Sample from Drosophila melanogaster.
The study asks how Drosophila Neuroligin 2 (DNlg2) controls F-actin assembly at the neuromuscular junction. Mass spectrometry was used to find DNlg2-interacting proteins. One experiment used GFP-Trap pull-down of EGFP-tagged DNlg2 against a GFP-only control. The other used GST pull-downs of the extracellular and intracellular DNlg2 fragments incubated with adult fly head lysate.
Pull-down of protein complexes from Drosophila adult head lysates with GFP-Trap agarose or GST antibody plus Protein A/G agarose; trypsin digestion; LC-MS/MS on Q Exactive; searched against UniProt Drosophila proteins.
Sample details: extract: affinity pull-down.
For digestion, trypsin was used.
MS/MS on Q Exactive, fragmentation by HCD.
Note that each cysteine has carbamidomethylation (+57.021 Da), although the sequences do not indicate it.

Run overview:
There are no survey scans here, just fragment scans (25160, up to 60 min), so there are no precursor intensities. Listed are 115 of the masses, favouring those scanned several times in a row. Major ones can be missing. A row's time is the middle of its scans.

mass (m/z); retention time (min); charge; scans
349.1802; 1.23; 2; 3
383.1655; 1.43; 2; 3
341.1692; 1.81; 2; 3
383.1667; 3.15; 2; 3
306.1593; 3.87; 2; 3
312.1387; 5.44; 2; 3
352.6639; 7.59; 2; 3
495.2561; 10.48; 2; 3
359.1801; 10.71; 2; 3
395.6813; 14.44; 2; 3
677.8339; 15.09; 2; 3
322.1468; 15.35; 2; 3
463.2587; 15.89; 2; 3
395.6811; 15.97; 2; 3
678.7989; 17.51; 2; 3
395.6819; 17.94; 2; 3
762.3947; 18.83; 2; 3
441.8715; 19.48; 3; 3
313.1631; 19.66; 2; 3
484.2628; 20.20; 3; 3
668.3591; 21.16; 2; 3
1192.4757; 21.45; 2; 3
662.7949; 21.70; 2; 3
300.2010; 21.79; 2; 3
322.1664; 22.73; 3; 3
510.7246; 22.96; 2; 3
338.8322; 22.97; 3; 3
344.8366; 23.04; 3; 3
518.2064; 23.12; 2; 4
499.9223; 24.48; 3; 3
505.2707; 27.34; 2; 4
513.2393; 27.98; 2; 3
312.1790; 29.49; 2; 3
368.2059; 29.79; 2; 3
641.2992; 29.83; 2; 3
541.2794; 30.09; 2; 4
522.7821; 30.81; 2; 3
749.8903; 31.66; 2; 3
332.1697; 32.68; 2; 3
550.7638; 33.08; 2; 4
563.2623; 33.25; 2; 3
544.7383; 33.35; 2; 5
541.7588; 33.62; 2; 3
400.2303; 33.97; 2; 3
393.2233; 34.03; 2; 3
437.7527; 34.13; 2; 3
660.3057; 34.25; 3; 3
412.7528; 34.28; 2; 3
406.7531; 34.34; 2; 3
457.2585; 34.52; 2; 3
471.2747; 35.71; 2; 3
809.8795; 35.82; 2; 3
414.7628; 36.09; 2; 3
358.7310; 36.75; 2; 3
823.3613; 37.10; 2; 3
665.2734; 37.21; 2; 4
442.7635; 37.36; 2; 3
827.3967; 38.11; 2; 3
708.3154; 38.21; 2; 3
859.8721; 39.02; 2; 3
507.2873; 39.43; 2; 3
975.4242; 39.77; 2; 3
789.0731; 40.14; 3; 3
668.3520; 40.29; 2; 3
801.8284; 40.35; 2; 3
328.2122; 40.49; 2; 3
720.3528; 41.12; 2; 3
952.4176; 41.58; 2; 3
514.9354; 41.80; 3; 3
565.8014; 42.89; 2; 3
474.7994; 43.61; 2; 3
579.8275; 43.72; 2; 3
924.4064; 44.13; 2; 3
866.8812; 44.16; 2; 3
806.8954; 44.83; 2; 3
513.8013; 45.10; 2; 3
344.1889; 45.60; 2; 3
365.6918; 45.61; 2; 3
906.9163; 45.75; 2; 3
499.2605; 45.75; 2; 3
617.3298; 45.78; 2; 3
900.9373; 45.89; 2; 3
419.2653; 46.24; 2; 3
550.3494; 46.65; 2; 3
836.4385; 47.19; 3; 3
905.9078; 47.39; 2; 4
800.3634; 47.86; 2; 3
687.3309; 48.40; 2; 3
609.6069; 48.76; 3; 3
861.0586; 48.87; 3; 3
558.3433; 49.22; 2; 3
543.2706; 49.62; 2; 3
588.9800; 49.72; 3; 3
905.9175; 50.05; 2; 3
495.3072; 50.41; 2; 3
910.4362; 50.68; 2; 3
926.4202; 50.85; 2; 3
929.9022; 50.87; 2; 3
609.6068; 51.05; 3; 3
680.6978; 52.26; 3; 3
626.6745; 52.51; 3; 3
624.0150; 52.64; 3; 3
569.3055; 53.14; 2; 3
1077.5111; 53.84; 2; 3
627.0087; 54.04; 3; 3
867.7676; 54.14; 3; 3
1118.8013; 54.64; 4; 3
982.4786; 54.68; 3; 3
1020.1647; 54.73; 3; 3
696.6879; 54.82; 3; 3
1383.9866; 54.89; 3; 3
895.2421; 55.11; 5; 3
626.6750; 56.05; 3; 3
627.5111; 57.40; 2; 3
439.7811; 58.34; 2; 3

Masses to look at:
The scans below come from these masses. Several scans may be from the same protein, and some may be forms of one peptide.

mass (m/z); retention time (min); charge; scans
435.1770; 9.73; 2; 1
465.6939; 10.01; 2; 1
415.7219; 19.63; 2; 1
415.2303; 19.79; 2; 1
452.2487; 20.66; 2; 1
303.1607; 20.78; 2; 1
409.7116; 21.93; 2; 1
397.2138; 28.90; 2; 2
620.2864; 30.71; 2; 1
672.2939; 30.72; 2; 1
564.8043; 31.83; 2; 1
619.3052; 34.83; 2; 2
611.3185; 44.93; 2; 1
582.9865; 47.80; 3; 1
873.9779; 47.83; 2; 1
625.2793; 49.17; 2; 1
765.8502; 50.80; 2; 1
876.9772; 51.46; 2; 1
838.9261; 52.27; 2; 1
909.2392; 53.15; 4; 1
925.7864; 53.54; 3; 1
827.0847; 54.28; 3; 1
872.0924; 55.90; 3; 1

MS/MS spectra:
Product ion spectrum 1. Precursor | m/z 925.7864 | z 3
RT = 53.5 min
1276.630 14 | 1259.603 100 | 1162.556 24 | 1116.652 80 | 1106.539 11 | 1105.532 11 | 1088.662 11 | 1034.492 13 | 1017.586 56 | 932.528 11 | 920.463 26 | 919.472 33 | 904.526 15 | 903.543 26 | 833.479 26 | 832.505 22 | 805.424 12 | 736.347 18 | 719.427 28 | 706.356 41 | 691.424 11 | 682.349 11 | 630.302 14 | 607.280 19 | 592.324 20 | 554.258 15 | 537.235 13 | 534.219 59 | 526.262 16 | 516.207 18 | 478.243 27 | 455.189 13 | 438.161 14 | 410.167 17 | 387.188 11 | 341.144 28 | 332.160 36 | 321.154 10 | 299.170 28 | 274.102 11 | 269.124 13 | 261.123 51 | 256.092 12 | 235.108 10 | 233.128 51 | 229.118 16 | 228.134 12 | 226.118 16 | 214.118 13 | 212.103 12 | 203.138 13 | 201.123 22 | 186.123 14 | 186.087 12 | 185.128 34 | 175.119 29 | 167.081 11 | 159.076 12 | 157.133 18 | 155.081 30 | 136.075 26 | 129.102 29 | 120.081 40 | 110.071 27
Explained peaks: 175.12 y1 | 478.24 y4 | 607.28 y5 | 706.36 y6 | 805.42 y7 | 919.47 y8 | 1034.49 y9 | 1105.53 y10 | 1162.56 y11 | 630.30 y12^2 | 185.13 b2 | 299.17 b3 | 1259.60 b12 | 157.13 a2 | 226.12 int(PGA) | 269.12 int(PNG) | 341.14 int(PGAD) | 455.19 int(PGADN) | 554.26 int(PNGPST) | 120.08 Imm-F | 1106.54 y10 iso1
Peptide call: LANVDFFPNGPSTGVPGADNVVEATMR [99%]

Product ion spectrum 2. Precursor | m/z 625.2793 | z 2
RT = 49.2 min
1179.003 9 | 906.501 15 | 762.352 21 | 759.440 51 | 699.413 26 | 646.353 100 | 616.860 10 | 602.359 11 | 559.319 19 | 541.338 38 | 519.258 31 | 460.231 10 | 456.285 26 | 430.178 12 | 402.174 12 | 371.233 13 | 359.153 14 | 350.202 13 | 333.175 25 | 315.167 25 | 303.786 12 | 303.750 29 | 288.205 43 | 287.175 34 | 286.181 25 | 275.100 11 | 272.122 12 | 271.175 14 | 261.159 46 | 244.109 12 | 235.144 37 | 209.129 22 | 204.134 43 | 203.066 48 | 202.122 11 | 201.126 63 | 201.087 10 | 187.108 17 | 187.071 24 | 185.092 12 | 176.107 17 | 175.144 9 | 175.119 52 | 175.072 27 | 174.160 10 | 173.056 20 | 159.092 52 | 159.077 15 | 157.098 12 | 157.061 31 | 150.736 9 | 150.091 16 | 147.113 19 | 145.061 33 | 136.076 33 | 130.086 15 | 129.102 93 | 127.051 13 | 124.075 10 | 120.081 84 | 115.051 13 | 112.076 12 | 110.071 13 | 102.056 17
Explained peaks: 147.11 y1 | 204.13 y2 | 333.18 y3 | 519.26 y4 | 762.35 y6 | 203.07 b2 | 359.15 b4 | 129.10 y1-18 | 130.09 y1-17 | 187.11 y2-17 | 315.17 y3-18 | 175.07 a2 | 272.12 int(DVG) | 102.06 Imm-E | 159.09 Imm-W
Peptide call: SDVGEGWWEGK [95%]

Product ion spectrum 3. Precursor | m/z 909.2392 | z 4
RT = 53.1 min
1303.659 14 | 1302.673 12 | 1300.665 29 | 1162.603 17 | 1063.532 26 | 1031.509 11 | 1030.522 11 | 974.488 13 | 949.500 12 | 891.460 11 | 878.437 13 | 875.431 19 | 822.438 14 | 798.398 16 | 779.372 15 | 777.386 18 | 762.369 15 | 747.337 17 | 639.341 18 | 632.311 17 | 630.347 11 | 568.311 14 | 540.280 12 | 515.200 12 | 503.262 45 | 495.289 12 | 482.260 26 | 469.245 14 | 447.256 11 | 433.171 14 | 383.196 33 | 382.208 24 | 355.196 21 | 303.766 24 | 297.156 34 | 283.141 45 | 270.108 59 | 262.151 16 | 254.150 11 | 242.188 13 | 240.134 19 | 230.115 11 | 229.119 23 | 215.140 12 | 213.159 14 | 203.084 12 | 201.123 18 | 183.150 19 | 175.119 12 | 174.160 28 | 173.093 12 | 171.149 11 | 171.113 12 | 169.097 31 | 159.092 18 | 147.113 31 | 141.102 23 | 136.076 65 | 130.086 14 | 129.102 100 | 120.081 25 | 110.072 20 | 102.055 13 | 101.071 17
Explained peaks: 147.11 y1 | 503.26 y4 | 632.31 y5 | 747.34 y6 | 875.43 y7 | 974.49 y8 | 1300.67 y11 | 169.10 b2 | 240.13 b3 | 469.25 b5 | 540.28 b6 | 639.34 b7 | 1030.52 b10 | 129.10 y1-18 | 130.09 y1-17 | 891.46 y16-17^2 | 141.10 a2 | 270.11 int(PGD) | 283.14 int(PGQ) | 297.16 int(PAQ) | 382.21 int(PGQV) | 383.20 int(PGDI) | 433.17 int(YPGD) | 482.26 int(PGDIV) | 568.31 int(PAQTAV) | 101.07 Imm-Q | 102.06 Imm-E | 136.08 Imm-Y
Peptide call: APAQTAVVEYPGDIVVKPGQVLTPTQVKDEPCVK [90%]

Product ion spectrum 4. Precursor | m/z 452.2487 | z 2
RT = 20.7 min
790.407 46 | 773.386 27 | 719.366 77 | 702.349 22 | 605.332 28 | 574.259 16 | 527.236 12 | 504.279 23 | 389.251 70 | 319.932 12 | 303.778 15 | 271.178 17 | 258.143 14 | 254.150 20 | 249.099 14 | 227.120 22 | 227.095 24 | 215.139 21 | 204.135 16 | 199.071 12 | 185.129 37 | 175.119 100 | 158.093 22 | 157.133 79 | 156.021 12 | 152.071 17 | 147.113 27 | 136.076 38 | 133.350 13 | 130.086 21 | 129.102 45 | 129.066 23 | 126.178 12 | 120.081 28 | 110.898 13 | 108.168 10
Explained peaks: 175.12 y1 | 389.25 y3 | 504.28 y4 | 605.33 y5 | 719.37 y6 | 790.41 y7 | 185.13 b2 | 158.09 y1-17 | 702.35 y6-17 | 773.39 y7-17 | 157.13 a2 | 271.18 a3 | 215.14 int(TI)
Peptide call: LANTDTIR [99%]

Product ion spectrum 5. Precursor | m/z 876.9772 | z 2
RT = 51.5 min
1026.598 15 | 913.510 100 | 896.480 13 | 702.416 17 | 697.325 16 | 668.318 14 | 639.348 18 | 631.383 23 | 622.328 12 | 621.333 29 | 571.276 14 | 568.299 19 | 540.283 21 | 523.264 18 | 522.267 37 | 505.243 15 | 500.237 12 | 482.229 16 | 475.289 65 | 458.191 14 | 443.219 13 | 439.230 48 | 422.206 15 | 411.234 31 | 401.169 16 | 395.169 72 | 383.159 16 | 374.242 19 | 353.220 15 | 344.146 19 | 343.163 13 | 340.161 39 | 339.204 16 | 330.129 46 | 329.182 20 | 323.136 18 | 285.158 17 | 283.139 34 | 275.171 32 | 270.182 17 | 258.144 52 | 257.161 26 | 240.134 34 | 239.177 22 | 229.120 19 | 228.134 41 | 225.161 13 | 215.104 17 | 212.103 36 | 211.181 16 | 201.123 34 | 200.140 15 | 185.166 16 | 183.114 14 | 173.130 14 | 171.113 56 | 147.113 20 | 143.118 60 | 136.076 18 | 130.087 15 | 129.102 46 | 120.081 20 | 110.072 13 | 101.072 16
Explained peaks: 147.11 y1 | 275.17 y2 | 374.24 y3 | 475.29 y4 | 631.38 y6 | 702.42 y7 | 913.51 y9 | 1026.60 y10 | 171.11 b2 | 270.18 b3 | 500.24 b5 | 129.10 y1-18 | 130.09 y1-17 | 257.16 y2-18 | 258.14 y2-17 | 896.48 y9-17 | 482.23 b5-18 | 143.12 a2 | 228.13 int(AGV) | 283.14 int(PNA) | 329.18 int(TVQ) | 330.13 int(VDD) | 340.16 int(PNAG) | 343.16 int(DLN) | 344.15 int(DDL) | 439.23 int(NLPN) | 458.19 int(DDLN) | 540.28 int(PNAGVT) | 101.07 Imm-Q
Peptide call: GLVDDLNLPNAGVTVQK [99%]

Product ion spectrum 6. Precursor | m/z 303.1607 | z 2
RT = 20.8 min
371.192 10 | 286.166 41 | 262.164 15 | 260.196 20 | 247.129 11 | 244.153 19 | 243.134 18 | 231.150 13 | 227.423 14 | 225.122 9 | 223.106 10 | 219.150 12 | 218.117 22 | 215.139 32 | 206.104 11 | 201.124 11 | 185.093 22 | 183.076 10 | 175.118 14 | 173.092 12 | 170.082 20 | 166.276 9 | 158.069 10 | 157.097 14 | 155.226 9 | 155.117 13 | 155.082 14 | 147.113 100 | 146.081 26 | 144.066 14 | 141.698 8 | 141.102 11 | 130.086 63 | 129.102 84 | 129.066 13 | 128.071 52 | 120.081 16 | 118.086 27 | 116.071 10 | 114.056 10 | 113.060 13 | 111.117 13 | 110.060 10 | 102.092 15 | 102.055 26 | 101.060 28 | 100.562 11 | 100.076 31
Explained peaks: no ion series assigned
Peptide call: none found

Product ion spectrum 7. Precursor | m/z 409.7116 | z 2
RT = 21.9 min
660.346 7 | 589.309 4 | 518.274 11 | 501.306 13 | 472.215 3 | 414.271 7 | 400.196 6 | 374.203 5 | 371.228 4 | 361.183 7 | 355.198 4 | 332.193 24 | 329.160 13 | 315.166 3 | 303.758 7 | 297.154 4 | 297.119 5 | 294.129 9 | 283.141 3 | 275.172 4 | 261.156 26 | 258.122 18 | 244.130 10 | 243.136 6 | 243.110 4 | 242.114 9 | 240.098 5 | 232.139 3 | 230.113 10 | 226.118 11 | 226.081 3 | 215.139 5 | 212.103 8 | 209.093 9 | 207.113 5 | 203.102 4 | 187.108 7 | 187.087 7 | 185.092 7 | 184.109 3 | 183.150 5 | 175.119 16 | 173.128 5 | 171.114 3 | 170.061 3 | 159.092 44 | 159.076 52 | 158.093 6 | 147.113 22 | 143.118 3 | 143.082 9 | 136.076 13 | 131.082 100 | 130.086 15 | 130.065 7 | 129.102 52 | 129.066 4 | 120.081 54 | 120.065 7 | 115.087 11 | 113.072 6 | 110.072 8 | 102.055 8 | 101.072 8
Explained peaks: 147.11 y1 | 261.16 y2 | 332.19 y3 | 518.27 y4 | 589.31 y5 | 660.35 y6 | 159.08 b2 | 230.11 b3 | 129.10 y1-18 | 130.09 y1-17 | 244.13 y2-17 | 315.17 y3-17 | 212.10 b3-18 | 283.14 b4-18 | 131.08 a2 | 115.09 int(AA-28) | 143.08 int(AA) | 258.12 int(AW) | 329.16 int(AAW) | 400.20 int(AAAW) | 159.09 Imm-W
Peptide call: SAAAWANK [99%]

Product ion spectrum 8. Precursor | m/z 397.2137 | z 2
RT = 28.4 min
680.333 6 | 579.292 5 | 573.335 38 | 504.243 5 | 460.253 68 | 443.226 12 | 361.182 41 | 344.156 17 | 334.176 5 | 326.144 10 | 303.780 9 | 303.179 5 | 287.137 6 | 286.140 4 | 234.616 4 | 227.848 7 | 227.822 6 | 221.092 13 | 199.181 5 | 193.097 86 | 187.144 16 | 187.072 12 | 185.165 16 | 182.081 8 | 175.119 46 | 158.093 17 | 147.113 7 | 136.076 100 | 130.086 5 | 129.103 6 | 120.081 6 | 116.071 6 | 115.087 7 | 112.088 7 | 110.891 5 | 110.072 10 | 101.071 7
Explained peaks: 175.12 y1 | 361.18 y3 | 460.25 y4 | 573.34 y5 | 221.09 b2 | 334.18 b3 | 158.09 y1-17 | 287.14 y2-17 | 344.16 y3-17 | 443.23 y4-17 | 193.10 a2 | 187.07 int(GE) | 286.14 int(VGE) | 112.09 Imm-R-17 | 136.08 Imm-Y
Peptide call: GYIVGER [95%]

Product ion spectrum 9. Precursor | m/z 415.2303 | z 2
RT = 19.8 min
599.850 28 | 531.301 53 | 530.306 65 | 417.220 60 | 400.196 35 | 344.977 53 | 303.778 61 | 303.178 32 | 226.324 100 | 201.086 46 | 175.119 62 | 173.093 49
Explained peaks: 175.12 y1 | 303.18 y3 | 417.22 y4 | 530.31 y5 | 201.09 b2 | 400.20 y4-17 | 173.09 a2
Peptide call: EAVLNGAR [99%]

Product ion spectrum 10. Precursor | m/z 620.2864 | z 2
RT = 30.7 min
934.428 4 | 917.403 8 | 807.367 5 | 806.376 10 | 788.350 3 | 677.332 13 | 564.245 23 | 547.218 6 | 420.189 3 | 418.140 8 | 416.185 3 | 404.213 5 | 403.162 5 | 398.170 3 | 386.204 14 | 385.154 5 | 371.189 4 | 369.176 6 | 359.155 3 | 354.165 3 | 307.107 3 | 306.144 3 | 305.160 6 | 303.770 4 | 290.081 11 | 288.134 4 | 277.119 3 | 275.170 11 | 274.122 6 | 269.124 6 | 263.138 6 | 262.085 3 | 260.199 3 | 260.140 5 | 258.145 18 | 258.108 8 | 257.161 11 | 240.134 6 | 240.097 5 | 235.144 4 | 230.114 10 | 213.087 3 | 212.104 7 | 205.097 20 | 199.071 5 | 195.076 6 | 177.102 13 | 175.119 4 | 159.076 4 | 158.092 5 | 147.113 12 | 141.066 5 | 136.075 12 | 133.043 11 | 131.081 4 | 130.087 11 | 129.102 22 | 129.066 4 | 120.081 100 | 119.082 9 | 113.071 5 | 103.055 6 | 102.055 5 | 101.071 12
Explained peaks: 147.11 y1 | 275.17 y2 | 404.21 y3 | 564.25 y4 | 677.33 y5 | 806.38 y6 | 934.43 y7 | 205.10 b2 | 306.14 b3 | 129.10 y1-18 | 130.09 y1-17 | 257.16 y2-18 | 258.15 y2-17 | 386.20 y3-18 | 547.22 y4-17 | 917.40 y7-17 | 288.13 b3-18 | 177.10 a2 | 131.08 int(GT-28) | 141.07 int(GT-18) | 159.08 int(GT) | 212.10 int(TQ-18) | 230.11 int(TQ) | 240.10 int(QE-18) | 258.11 int(QE) | 262.09 int(CE-28) | 274.12 int(LC) | 290.08 int(CE) | 359.16 int(TQE) | 385.15 int(ELC-18) | 403.16 int(ELC) | 418.14 int(CEQ) | 101.07 Imm-Q | 102.06 Imm-E | 120.08 Imm-F | 133.04 Imm-C(cam)
Peptide call: FGTQELCEQK [99%]

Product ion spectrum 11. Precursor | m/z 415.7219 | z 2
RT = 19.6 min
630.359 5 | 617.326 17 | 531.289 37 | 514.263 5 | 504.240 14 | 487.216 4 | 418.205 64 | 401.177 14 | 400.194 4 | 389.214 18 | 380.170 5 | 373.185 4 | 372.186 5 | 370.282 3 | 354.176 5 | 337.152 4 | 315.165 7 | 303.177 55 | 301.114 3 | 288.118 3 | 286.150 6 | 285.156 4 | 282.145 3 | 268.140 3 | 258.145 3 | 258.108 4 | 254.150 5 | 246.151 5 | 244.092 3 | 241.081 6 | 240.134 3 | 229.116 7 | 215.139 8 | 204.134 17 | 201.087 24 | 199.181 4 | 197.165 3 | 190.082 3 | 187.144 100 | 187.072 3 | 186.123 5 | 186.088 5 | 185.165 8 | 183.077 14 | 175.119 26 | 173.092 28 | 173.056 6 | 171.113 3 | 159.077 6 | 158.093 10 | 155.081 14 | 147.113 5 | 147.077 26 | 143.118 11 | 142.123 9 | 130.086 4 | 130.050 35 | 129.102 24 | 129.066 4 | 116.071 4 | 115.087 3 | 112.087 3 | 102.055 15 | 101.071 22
Against scan 9, this peptide measures about 0.98 Da heavier. Recurring here: that scan's b2, y1 and y3. Shifted by that mass: that scan's y4 to 418.21, y5 to 531.29.
Explained peaks: 175.12 y1 | 303.18 y3 | 418.21 y4 | 531.29 y5 | 630.36 y6 | 201.09 b2 | 158.09 y1-17 | 286.15 y3-17 | 400.19 y4-18 | 401.18 y4-17 | 514.26 y5-17 | 183.08 b2-18 | 282.15 b3-18 | 102.06 a1 | 173.09 a2 | 244.09 int(N[+0.9840]GA) | 112.09 Imm-R-17
Peptide call: EAVLN[+0.9840]GAR [99%]

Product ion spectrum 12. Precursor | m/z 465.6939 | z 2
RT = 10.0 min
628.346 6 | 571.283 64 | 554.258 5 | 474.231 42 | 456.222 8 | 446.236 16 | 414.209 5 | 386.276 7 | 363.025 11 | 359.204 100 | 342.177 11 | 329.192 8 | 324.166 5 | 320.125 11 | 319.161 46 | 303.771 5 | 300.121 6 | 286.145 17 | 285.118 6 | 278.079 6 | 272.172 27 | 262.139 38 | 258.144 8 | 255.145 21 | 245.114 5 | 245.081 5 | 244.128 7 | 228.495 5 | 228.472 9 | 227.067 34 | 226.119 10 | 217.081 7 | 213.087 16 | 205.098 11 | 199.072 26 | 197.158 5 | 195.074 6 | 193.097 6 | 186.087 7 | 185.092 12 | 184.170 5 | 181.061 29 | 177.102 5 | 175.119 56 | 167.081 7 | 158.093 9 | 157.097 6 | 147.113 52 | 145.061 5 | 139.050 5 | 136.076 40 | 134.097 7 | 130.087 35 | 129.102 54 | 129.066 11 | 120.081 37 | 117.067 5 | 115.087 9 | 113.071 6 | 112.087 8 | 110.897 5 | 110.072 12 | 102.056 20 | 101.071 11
Explained peaks: 175.12 y1 | 272.17 y2 | 359.20 y3 | 474.23 y4 | 571.28 y5 | 286.15 y5^2 | 158.09 y1-17 | 255.15 y2-17 | 342.18 y3-17 | 456.22 y4-18 | 554.26 y5-17 | 227.07 b2-18 | 102.06 a1 | 217.08 a2 | 300.12 int(PDS) | 112.09 Imm-R-17
Peptide call: EDDPDSPR [99%]

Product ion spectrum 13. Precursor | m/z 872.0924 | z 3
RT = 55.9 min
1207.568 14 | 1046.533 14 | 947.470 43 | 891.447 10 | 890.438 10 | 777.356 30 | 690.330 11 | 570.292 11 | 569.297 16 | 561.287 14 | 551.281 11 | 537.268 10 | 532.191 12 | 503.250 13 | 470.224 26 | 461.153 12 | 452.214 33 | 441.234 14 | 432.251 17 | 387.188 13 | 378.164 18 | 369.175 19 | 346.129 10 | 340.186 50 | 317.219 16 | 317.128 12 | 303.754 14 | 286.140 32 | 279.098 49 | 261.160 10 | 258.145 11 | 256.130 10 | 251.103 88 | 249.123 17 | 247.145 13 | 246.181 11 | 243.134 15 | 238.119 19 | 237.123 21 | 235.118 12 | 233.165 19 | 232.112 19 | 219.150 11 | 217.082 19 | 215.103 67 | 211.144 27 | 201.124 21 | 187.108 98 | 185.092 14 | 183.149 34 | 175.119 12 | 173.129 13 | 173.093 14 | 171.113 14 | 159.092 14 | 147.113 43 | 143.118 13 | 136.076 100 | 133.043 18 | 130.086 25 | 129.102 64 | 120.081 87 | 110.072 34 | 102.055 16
Explained peaks: 147.11 y1 | 246.18 y2 | 317.22 y3 | 432.25 y4 | 561.29 y5 | 690.33 y6 | 777.36 y7 | 890.44 y8 | 947.47 y9 | 1046.53 y10 | 215.10 b2 | 286.14 b3 | 387.19 b4 | 129.10 y1-18 | 130.09 y1-17 | 369.18 b4-18 | 470.22 b5-18 | 569.30 b6-18 | 187.11 a2 | 258.15 a3 | 143.12 int(VA-28) | 171.11 int(VA) | 173.09 int(AT) | 173.13 int(TV-28) | 183.15 int(PL-28) | 201.12 int(TV) | 211.14 int(PL) | 217.08 int(SE) | 219.15 int(VF-28) | 243.13 int(LE) | 247.15 int(VF) | 249.12 int(FT) | 317.13 int(CVG) | 340.19 int(PLE) | 441.23 int(TPLE) | 461.15 int(SEED) | 503.25 int(PLEY) | 102.06 Imm-E | 120.08 Imm-F | 133.04 Imm-C(cam) | 136.08 Imm-Y | 891.45 y8 iso1
Peptide call: DVATTVFTPLEYACVGLSEEDAVK [99%]

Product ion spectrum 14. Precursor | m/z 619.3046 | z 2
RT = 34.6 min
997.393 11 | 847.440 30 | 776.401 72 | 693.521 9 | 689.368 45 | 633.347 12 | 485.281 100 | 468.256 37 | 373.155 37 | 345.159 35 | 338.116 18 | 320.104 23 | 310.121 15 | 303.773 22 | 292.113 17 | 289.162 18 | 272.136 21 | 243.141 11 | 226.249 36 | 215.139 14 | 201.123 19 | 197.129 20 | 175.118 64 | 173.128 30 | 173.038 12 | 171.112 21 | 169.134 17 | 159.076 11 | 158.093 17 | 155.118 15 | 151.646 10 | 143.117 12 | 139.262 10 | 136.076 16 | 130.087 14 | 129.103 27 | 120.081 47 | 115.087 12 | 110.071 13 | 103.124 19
Explained peaks: no ion series assigned
Peptide call: no confident match

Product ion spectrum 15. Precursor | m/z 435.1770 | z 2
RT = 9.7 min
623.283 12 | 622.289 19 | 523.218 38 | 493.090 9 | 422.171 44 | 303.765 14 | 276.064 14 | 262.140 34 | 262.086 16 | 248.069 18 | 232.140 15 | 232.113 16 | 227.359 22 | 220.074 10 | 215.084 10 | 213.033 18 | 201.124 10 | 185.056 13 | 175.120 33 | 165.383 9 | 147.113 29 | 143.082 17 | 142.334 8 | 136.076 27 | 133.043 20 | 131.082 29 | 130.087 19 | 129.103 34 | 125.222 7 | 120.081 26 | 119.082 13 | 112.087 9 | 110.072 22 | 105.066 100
Explained peaks: 147.11 y1 | 262.14 y2 | 422.17 y3 | 523.22 y4 | 622.29 y5 | 248.07 b2 | 129.10 y1-18 | 130.09 y1-17 | 220.07 a2 | 133.04 Imm-C(cam)
Peptide call: SCVTCDK [99%]

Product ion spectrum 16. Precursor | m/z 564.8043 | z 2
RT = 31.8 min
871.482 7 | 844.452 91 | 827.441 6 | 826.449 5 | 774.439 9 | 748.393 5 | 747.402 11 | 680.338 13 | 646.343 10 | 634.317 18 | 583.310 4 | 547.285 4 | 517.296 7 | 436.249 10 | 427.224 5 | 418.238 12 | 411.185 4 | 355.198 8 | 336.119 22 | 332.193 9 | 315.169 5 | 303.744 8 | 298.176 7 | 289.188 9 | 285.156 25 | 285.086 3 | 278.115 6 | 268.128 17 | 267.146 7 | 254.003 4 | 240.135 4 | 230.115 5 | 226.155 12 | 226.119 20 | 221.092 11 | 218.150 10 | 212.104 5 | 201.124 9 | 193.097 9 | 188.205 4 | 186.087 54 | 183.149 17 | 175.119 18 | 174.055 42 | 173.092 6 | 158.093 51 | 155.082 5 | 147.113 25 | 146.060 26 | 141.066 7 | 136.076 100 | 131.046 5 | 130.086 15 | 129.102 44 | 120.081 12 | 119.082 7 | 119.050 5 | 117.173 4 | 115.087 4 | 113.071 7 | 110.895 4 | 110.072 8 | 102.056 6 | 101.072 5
Explained peaks: 175.12 y1 | 418.24 y4 | 547.29 y5 | 634.32 y6 | 747.40 y7 | 844.45 y8 | 186.09 b2 | 285.16 b3 | 826.45 y8-18 | 267.15 b3-18 | 268.13 b3-17 | 158.09 a2 | 298.18 int(PLS) | 102.06 Imm-E
Peptide call: NAVPLSESVGR [99%]

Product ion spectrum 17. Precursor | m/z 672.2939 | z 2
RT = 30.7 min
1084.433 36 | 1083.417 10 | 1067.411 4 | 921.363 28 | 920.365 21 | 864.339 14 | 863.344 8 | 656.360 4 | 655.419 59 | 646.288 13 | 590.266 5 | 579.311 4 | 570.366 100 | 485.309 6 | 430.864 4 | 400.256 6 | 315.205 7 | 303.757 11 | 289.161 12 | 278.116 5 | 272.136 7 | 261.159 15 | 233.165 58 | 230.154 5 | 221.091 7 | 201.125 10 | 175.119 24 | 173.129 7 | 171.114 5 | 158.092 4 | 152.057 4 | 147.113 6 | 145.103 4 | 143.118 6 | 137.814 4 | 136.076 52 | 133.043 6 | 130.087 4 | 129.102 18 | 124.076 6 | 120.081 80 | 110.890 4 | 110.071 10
Explained peaks: 175.12 y1 | 289.16 y2 | 646.29 y6 | 863.34 y8 | 920.37 y9 | 1083.42 y10 | 261.16 b2 | 158.09 y1-17 | 272.14 y2-17 | 233.17 a2 | 221.09 int(YG) | 120.08 Imm-F | 133.04 Imm-C(cam) | 136.08 Imm-Y
Peptide call: FIYGGCGGNENR [99%]

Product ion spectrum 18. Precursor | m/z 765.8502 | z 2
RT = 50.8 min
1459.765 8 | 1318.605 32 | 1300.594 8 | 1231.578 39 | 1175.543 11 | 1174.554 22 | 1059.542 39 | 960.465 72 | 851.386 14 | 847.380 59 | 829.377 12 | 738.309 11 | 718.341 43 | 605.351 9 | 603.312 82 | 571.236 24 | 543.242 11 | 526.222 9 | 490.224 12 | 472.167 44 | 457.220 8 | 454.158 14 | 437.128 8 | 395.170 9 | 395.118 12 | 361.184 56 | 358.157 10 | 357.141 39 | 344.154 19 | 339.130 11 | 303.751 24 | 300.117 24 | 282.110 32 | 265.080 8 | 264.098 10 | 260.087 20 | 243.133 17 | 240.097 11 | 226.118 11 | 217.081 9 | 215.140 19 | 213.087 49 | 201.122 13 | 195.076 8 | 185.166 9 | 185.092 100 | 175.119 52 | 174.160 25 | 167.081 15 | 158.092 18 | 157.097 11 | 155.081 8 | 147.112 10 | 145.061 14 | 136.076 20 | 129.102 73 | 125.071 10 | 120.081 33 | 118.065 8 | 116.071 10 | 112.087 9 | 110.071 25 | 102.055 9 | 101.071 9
Explained peaks: 175.12 y1 | 361.18 y3 | 490.22 y4 | 603.31 y5 | 718.34 y6 | 847.38 y7 | 960.47 y8 | 1059.54 y9 | 1174.55 y10 | 1231.58 y11 | 1318.61 y12 | 213.09 b2 | 300.12 b3 | 357.14 b4 | 472.17 b5 | 571.24 b6 | 158.09 y1-17 | 344.15 y3-17 | 829.38 y7-18 | 1300.59 y12-18 | 195.08 b2-18 | 282.11 b3-18 | 339.13 b4-18 | 454.16 b5-18 | 185.09 a2 | 543.24 a6 | 145.06 int(SG) | 215.14 int(IE-28) | 243.13 int(IE) | 260.09 int(SGD) | 102.06 Imm-E | 112.09 Imm-R-17
Peptide call: DPSGDVIEDLEGER [99%]

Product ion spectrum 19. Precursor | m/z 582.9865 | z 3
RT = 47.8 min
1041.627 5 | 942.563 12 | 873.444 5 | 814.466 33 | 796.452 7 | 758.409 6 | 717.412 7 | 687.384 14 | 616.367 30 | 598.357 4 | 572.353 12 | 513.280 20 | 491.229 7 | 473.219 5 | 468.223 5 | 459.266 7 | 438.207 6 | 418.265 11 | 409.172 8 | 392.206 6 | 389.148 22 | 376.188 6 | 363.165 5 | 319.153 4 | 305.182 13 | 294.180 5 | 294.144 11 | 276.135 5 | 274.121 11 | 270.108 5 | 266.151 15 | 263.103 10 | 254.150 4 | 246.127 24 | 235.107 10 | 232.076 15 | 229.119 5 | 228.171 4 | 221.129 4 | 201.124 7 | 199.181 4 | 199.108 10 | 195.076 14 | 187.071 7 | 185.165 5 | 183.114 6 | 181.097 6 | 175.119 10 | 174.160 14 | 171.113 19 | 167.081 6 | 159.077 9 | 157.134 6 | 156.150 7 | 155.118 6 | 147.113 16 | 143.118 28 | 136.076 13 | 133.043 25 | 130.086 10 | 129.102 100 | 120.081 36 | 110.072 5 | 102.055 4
Explained peaks: 147.11 y1 | 305.18 y3 | 418.27 y4 | 616.37 y6 | 717.41 y7 | 814.47 y8 | 942.56 y9 | 1041.63 y10 | 171.11 b2 | 129.10 y1-18 | 130.09 y1-17 | 201.12 y4-17^2 | 598.36 y6-18 | 796.45 y8-18 | 143.12 a2 | 376.19 int(LDF) | 389.15 int(CLD) | 120.08 Imm-F | 133.04 Imm-C(cam)
Peptide call: VACLDFVKPTPTLGTK [99%]

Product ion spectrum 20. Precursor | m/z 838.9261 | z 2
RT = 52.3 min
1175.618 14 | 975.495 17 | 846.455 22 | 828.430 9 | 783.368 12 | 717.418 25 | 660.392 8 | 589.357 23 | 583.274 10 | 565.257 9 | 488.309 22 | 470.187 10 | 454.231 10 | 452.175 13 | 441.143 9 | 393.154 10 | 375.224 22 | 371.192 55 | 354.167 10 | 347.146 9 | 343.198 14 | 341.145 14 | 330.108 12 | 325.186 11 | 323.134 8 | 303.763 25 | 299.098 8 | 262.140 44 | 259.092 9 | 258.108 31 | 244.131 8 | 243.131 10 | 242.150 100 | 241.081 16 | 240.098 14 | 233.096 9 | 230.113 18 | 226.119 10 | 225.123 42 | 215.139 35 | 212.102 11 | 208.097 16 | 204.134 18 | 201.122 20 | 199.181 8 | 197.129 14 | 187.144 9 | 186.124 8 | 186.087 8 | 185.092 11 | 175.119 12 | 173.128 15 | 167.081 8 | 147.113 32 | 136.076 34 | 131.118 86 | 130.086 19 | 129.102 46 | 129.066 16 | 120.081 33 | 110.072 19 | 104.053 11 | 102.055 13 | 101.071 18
Explained peaks: 147.11 y1 | 262.14 y2 | 375.22 y3 | 488.31 y4 | 589.36 y5 | 660.39 y6 | 717.42 y7 | 846.46 y8 | 975.50 y9 | 1175.62 y11 | 242.15 b2 | 371.19 b3 | 129.10 y1-18 | 130.09 y1-17 | 244.13 y2-18 | 225.12 b2-17 | 354.17 b3-17 | 343.20 a3 | 129.07 int(GA) | 173.13 int(SL-28) | 187.14 int(TL-28) | 197.13 int(TL-18) | 201.12 int(SL) | 212.10 int(GAT-18) | 215.14 int(TL) | 230.11 int(GAT) | 240.10 int(QE-18) | 241.08 int(EE-18) | 258.11 int(QE) | 259.09 int(EE) | 101.07 Imm-Q | 102.06 Imm-E | 104.05 Imm-M
Peptide call: LQEMSLEEGATLLDK [99%]

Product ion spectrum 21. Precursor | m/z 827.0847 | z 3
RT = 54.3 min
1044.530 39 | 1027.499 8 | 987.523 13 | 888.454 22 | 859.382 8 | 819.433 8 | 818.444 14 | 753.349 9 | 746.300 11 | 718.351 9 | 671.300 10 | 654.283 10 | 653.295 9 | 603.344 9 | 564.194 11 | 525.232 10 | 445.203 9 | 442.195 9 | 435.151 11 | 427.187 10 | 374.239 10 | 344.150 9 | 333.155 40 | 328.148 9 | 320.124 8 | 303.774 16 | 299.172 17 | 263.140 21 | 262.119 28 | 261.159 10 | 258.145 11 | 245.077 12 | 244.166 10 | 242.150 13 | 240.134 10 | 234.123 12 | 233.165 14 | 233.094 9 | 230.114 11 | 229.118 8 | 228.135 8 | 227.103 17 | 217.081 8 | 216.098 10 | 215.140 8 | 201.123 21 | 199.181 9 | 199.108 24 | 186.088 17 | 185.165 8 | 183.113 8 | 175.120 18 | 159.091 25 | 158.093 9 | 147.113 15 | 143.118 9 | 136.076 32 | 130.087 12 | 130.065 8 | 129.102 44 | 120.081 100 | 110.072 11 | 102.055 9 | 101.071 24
Explained peaks: 147.11 y1 | 374.24 y3 | 603.34 y5 | 1044.53 y9 | 320.12 b3 | 435.15 b4 | 564.19 b5 | 129.10 y1-18 | 130.09 y1-17 | 258.15 y2-17 | 1027.50 y9-17 | 746.30 b7-18 | 859.38 b8-18 | 299.17 int(IQG) | 328.15 int(PET) | 442.20 int(PETN) | 445.20 int(TNTQ) | 671.30 int(PETNTQ) | 101.07 Imm-Q | 102.06 Imm-E | 120.08 Imm-F
Peptide call: FGDDEVTIFIQGLPETNTQVQK [90%]

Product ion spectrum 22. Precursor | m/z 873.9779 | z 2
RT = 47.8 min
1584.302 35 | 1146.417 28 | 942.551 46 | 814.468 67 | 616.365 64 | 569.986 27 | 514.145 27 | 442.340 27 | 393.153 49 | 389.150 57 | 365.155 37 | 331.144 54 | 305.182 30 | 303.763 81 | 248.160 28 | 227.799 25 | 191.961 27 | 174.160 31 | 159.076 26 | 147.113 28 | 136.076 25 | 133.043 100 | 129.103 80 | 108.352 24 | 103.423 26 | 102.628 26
Same neutral mass as scan 19, in a different charge state and at about the same time. Shared peaks include that scan's y1, y3, y6 and y8.
Explained peaks: 147.11 y1 | 248.16 y2 | 305.18 y3 | 616.37 y6 | 814.47 y8 | 331.14 b3 | 129.10 y1-18 | 389.15 int(CLD) | 133.04 Imm-C(cam)
Peptide call: VACLDFVKPTPTLGTK [90%]

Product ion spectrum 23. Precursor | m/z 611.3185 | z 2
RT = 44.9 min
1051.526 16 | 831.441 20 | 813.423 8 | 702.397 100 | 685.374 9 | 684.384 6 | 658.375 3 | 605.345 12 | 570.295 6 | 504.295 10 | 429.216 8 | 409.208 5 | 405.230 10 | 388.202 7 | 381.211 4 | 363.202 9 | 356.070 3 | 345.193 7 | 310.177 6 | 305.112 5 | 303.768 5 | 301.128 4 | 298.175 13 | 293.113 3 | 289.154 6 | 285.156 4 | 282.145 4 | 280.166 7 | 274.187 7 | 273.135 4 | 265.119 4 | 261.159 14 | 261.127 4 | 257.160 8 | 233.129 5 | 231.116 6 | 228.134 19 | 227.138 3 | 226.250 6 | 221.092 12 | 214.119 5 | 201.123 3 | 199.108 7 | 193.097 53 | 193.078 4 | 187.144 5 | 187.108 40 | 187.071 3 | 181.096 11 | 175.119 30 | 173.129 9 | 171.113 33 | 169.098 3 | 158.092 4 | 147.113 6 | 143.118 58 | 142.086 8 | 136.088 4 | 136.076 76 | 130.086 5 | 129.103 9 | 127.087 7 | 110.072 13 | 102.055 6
Explained peaks: 175.12 y1 | 274.19 y2 | 405.23 y3 | 504.30 y4 | 605.35 y5 | 702.40 y6 | 831.44 y7 | 1051.53 y9 | 171.11 b2 | 228.13 b3 | 158.09 y1-17 | 257.16 y2-17 | 388.20 y3-17 | 684.38 y6-18 | 685.37 y6-17 | 813.42 y7-18 | 143.12 a2 | 173.13 int(TV-28) | 181.10 int(PT-18) | 193.10 int(GY-28) | 199.11 int(PT) | 201.12 int(TV) | 221.09 int(GY) | 231.12 int(VM) | 265.12 int(YE-28) | 280.17 int(PTV-18) | 293.11 int(YE) | 298.18 int(PTV) | 429.22 int(PTVM) | 102.06 Imm-E | 136.08 Imm-Y
Peptide call: GLGYEPTVMVR [99%]

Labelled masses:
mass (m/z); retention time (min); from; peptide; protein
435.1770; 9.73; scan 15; SCVTCDK; hlk
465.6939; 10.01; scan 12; EDDPDSPR; hlk
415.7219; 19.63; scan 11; EAVLN[+0.9840]GAR; Trxr1
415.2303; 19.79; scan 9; EAVLNGAR; Trxr1
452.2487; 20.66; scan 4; LANTDTIR; Rpn5
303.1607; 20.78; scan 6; unlabelled; -
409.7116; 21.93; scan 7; SAAAWANK; Acat1
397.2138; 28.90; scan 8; GYIVGER; Yp2
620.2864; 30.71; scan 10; FGTQELCEQK; IM33
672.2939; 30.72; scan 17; FIYGGCGGNENR; IM33
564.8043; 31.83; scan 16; NAVPLSESVGR; SH3PX1
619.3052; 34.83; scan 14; unlabelled; -
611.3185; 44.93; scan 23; GLGYEPTVMVR; Trxr1 (or a close relative)
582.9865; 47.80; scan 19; VACLDFVKPTPTLGTK; Trxr1
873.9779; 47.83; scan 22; VACLDFVKPTPTLGTK; Trxr1
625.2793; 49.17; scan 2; SDVGEGWWEGK; SH3PX1
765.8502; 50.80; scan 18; DPSGDVIEDLEGER; hlk
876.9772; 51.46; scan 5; GLVDDLNLPNAGVTVQK; Trxr1
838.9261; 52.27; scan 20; LQEMSLEEGATLLDK; Yp2
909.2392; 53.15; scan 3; APAQTAVVEYPGDIVVKPGQVLTPTQVKDEPCVK; GH25425p (Q9VK60)
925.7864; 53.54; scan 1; LANVDFFPNGPSTGVPGADNVVEATMR; Yp2
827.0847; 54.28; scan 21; FGDDEVTIFIQGLPETNTQVQK; Yp2
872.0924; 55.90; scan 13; DVATTVFTPLEYACVGLSEEDAVK; Trxr1

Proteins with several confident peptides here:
- Scans 1, 8, 20 and 21: 4 peptides of Vitellogenin-2 (Yp2, P02844). These scans cover residues 63-77, 101-107, 128-149 and 323-349 of its 442 residues.
- Scans 2 and 16: 2 peptides of Sorting nexin (SH3PX1, Q9NCC3). These scans cover residues 33-43 and 428-438 of its 565 residues.
- Scans 5, 9, 11, 13, 19, 22 and 23: 5 peptides of Thioredoxin reductase 1, mitochondrial (Trxr1, P91938). These scans cover residues 132-155, 313-323, 394-410 and 466-489 of its 596 residues. 1 of the peptides could also come from a close relative.
- Scans 10 and 17: 2 peptides of Immune induced molecule 33, isoform A (IM33, Q9VQT8). These scans cover residues 58-79 of its 82 residues.
- Scans 12, 15 and 18: 3 peptides of Hulk, isoform F (hlk, E1JGY6). These scans cover residues 75-81, 1045-1052 and 1231-1244 of its 1786 residues.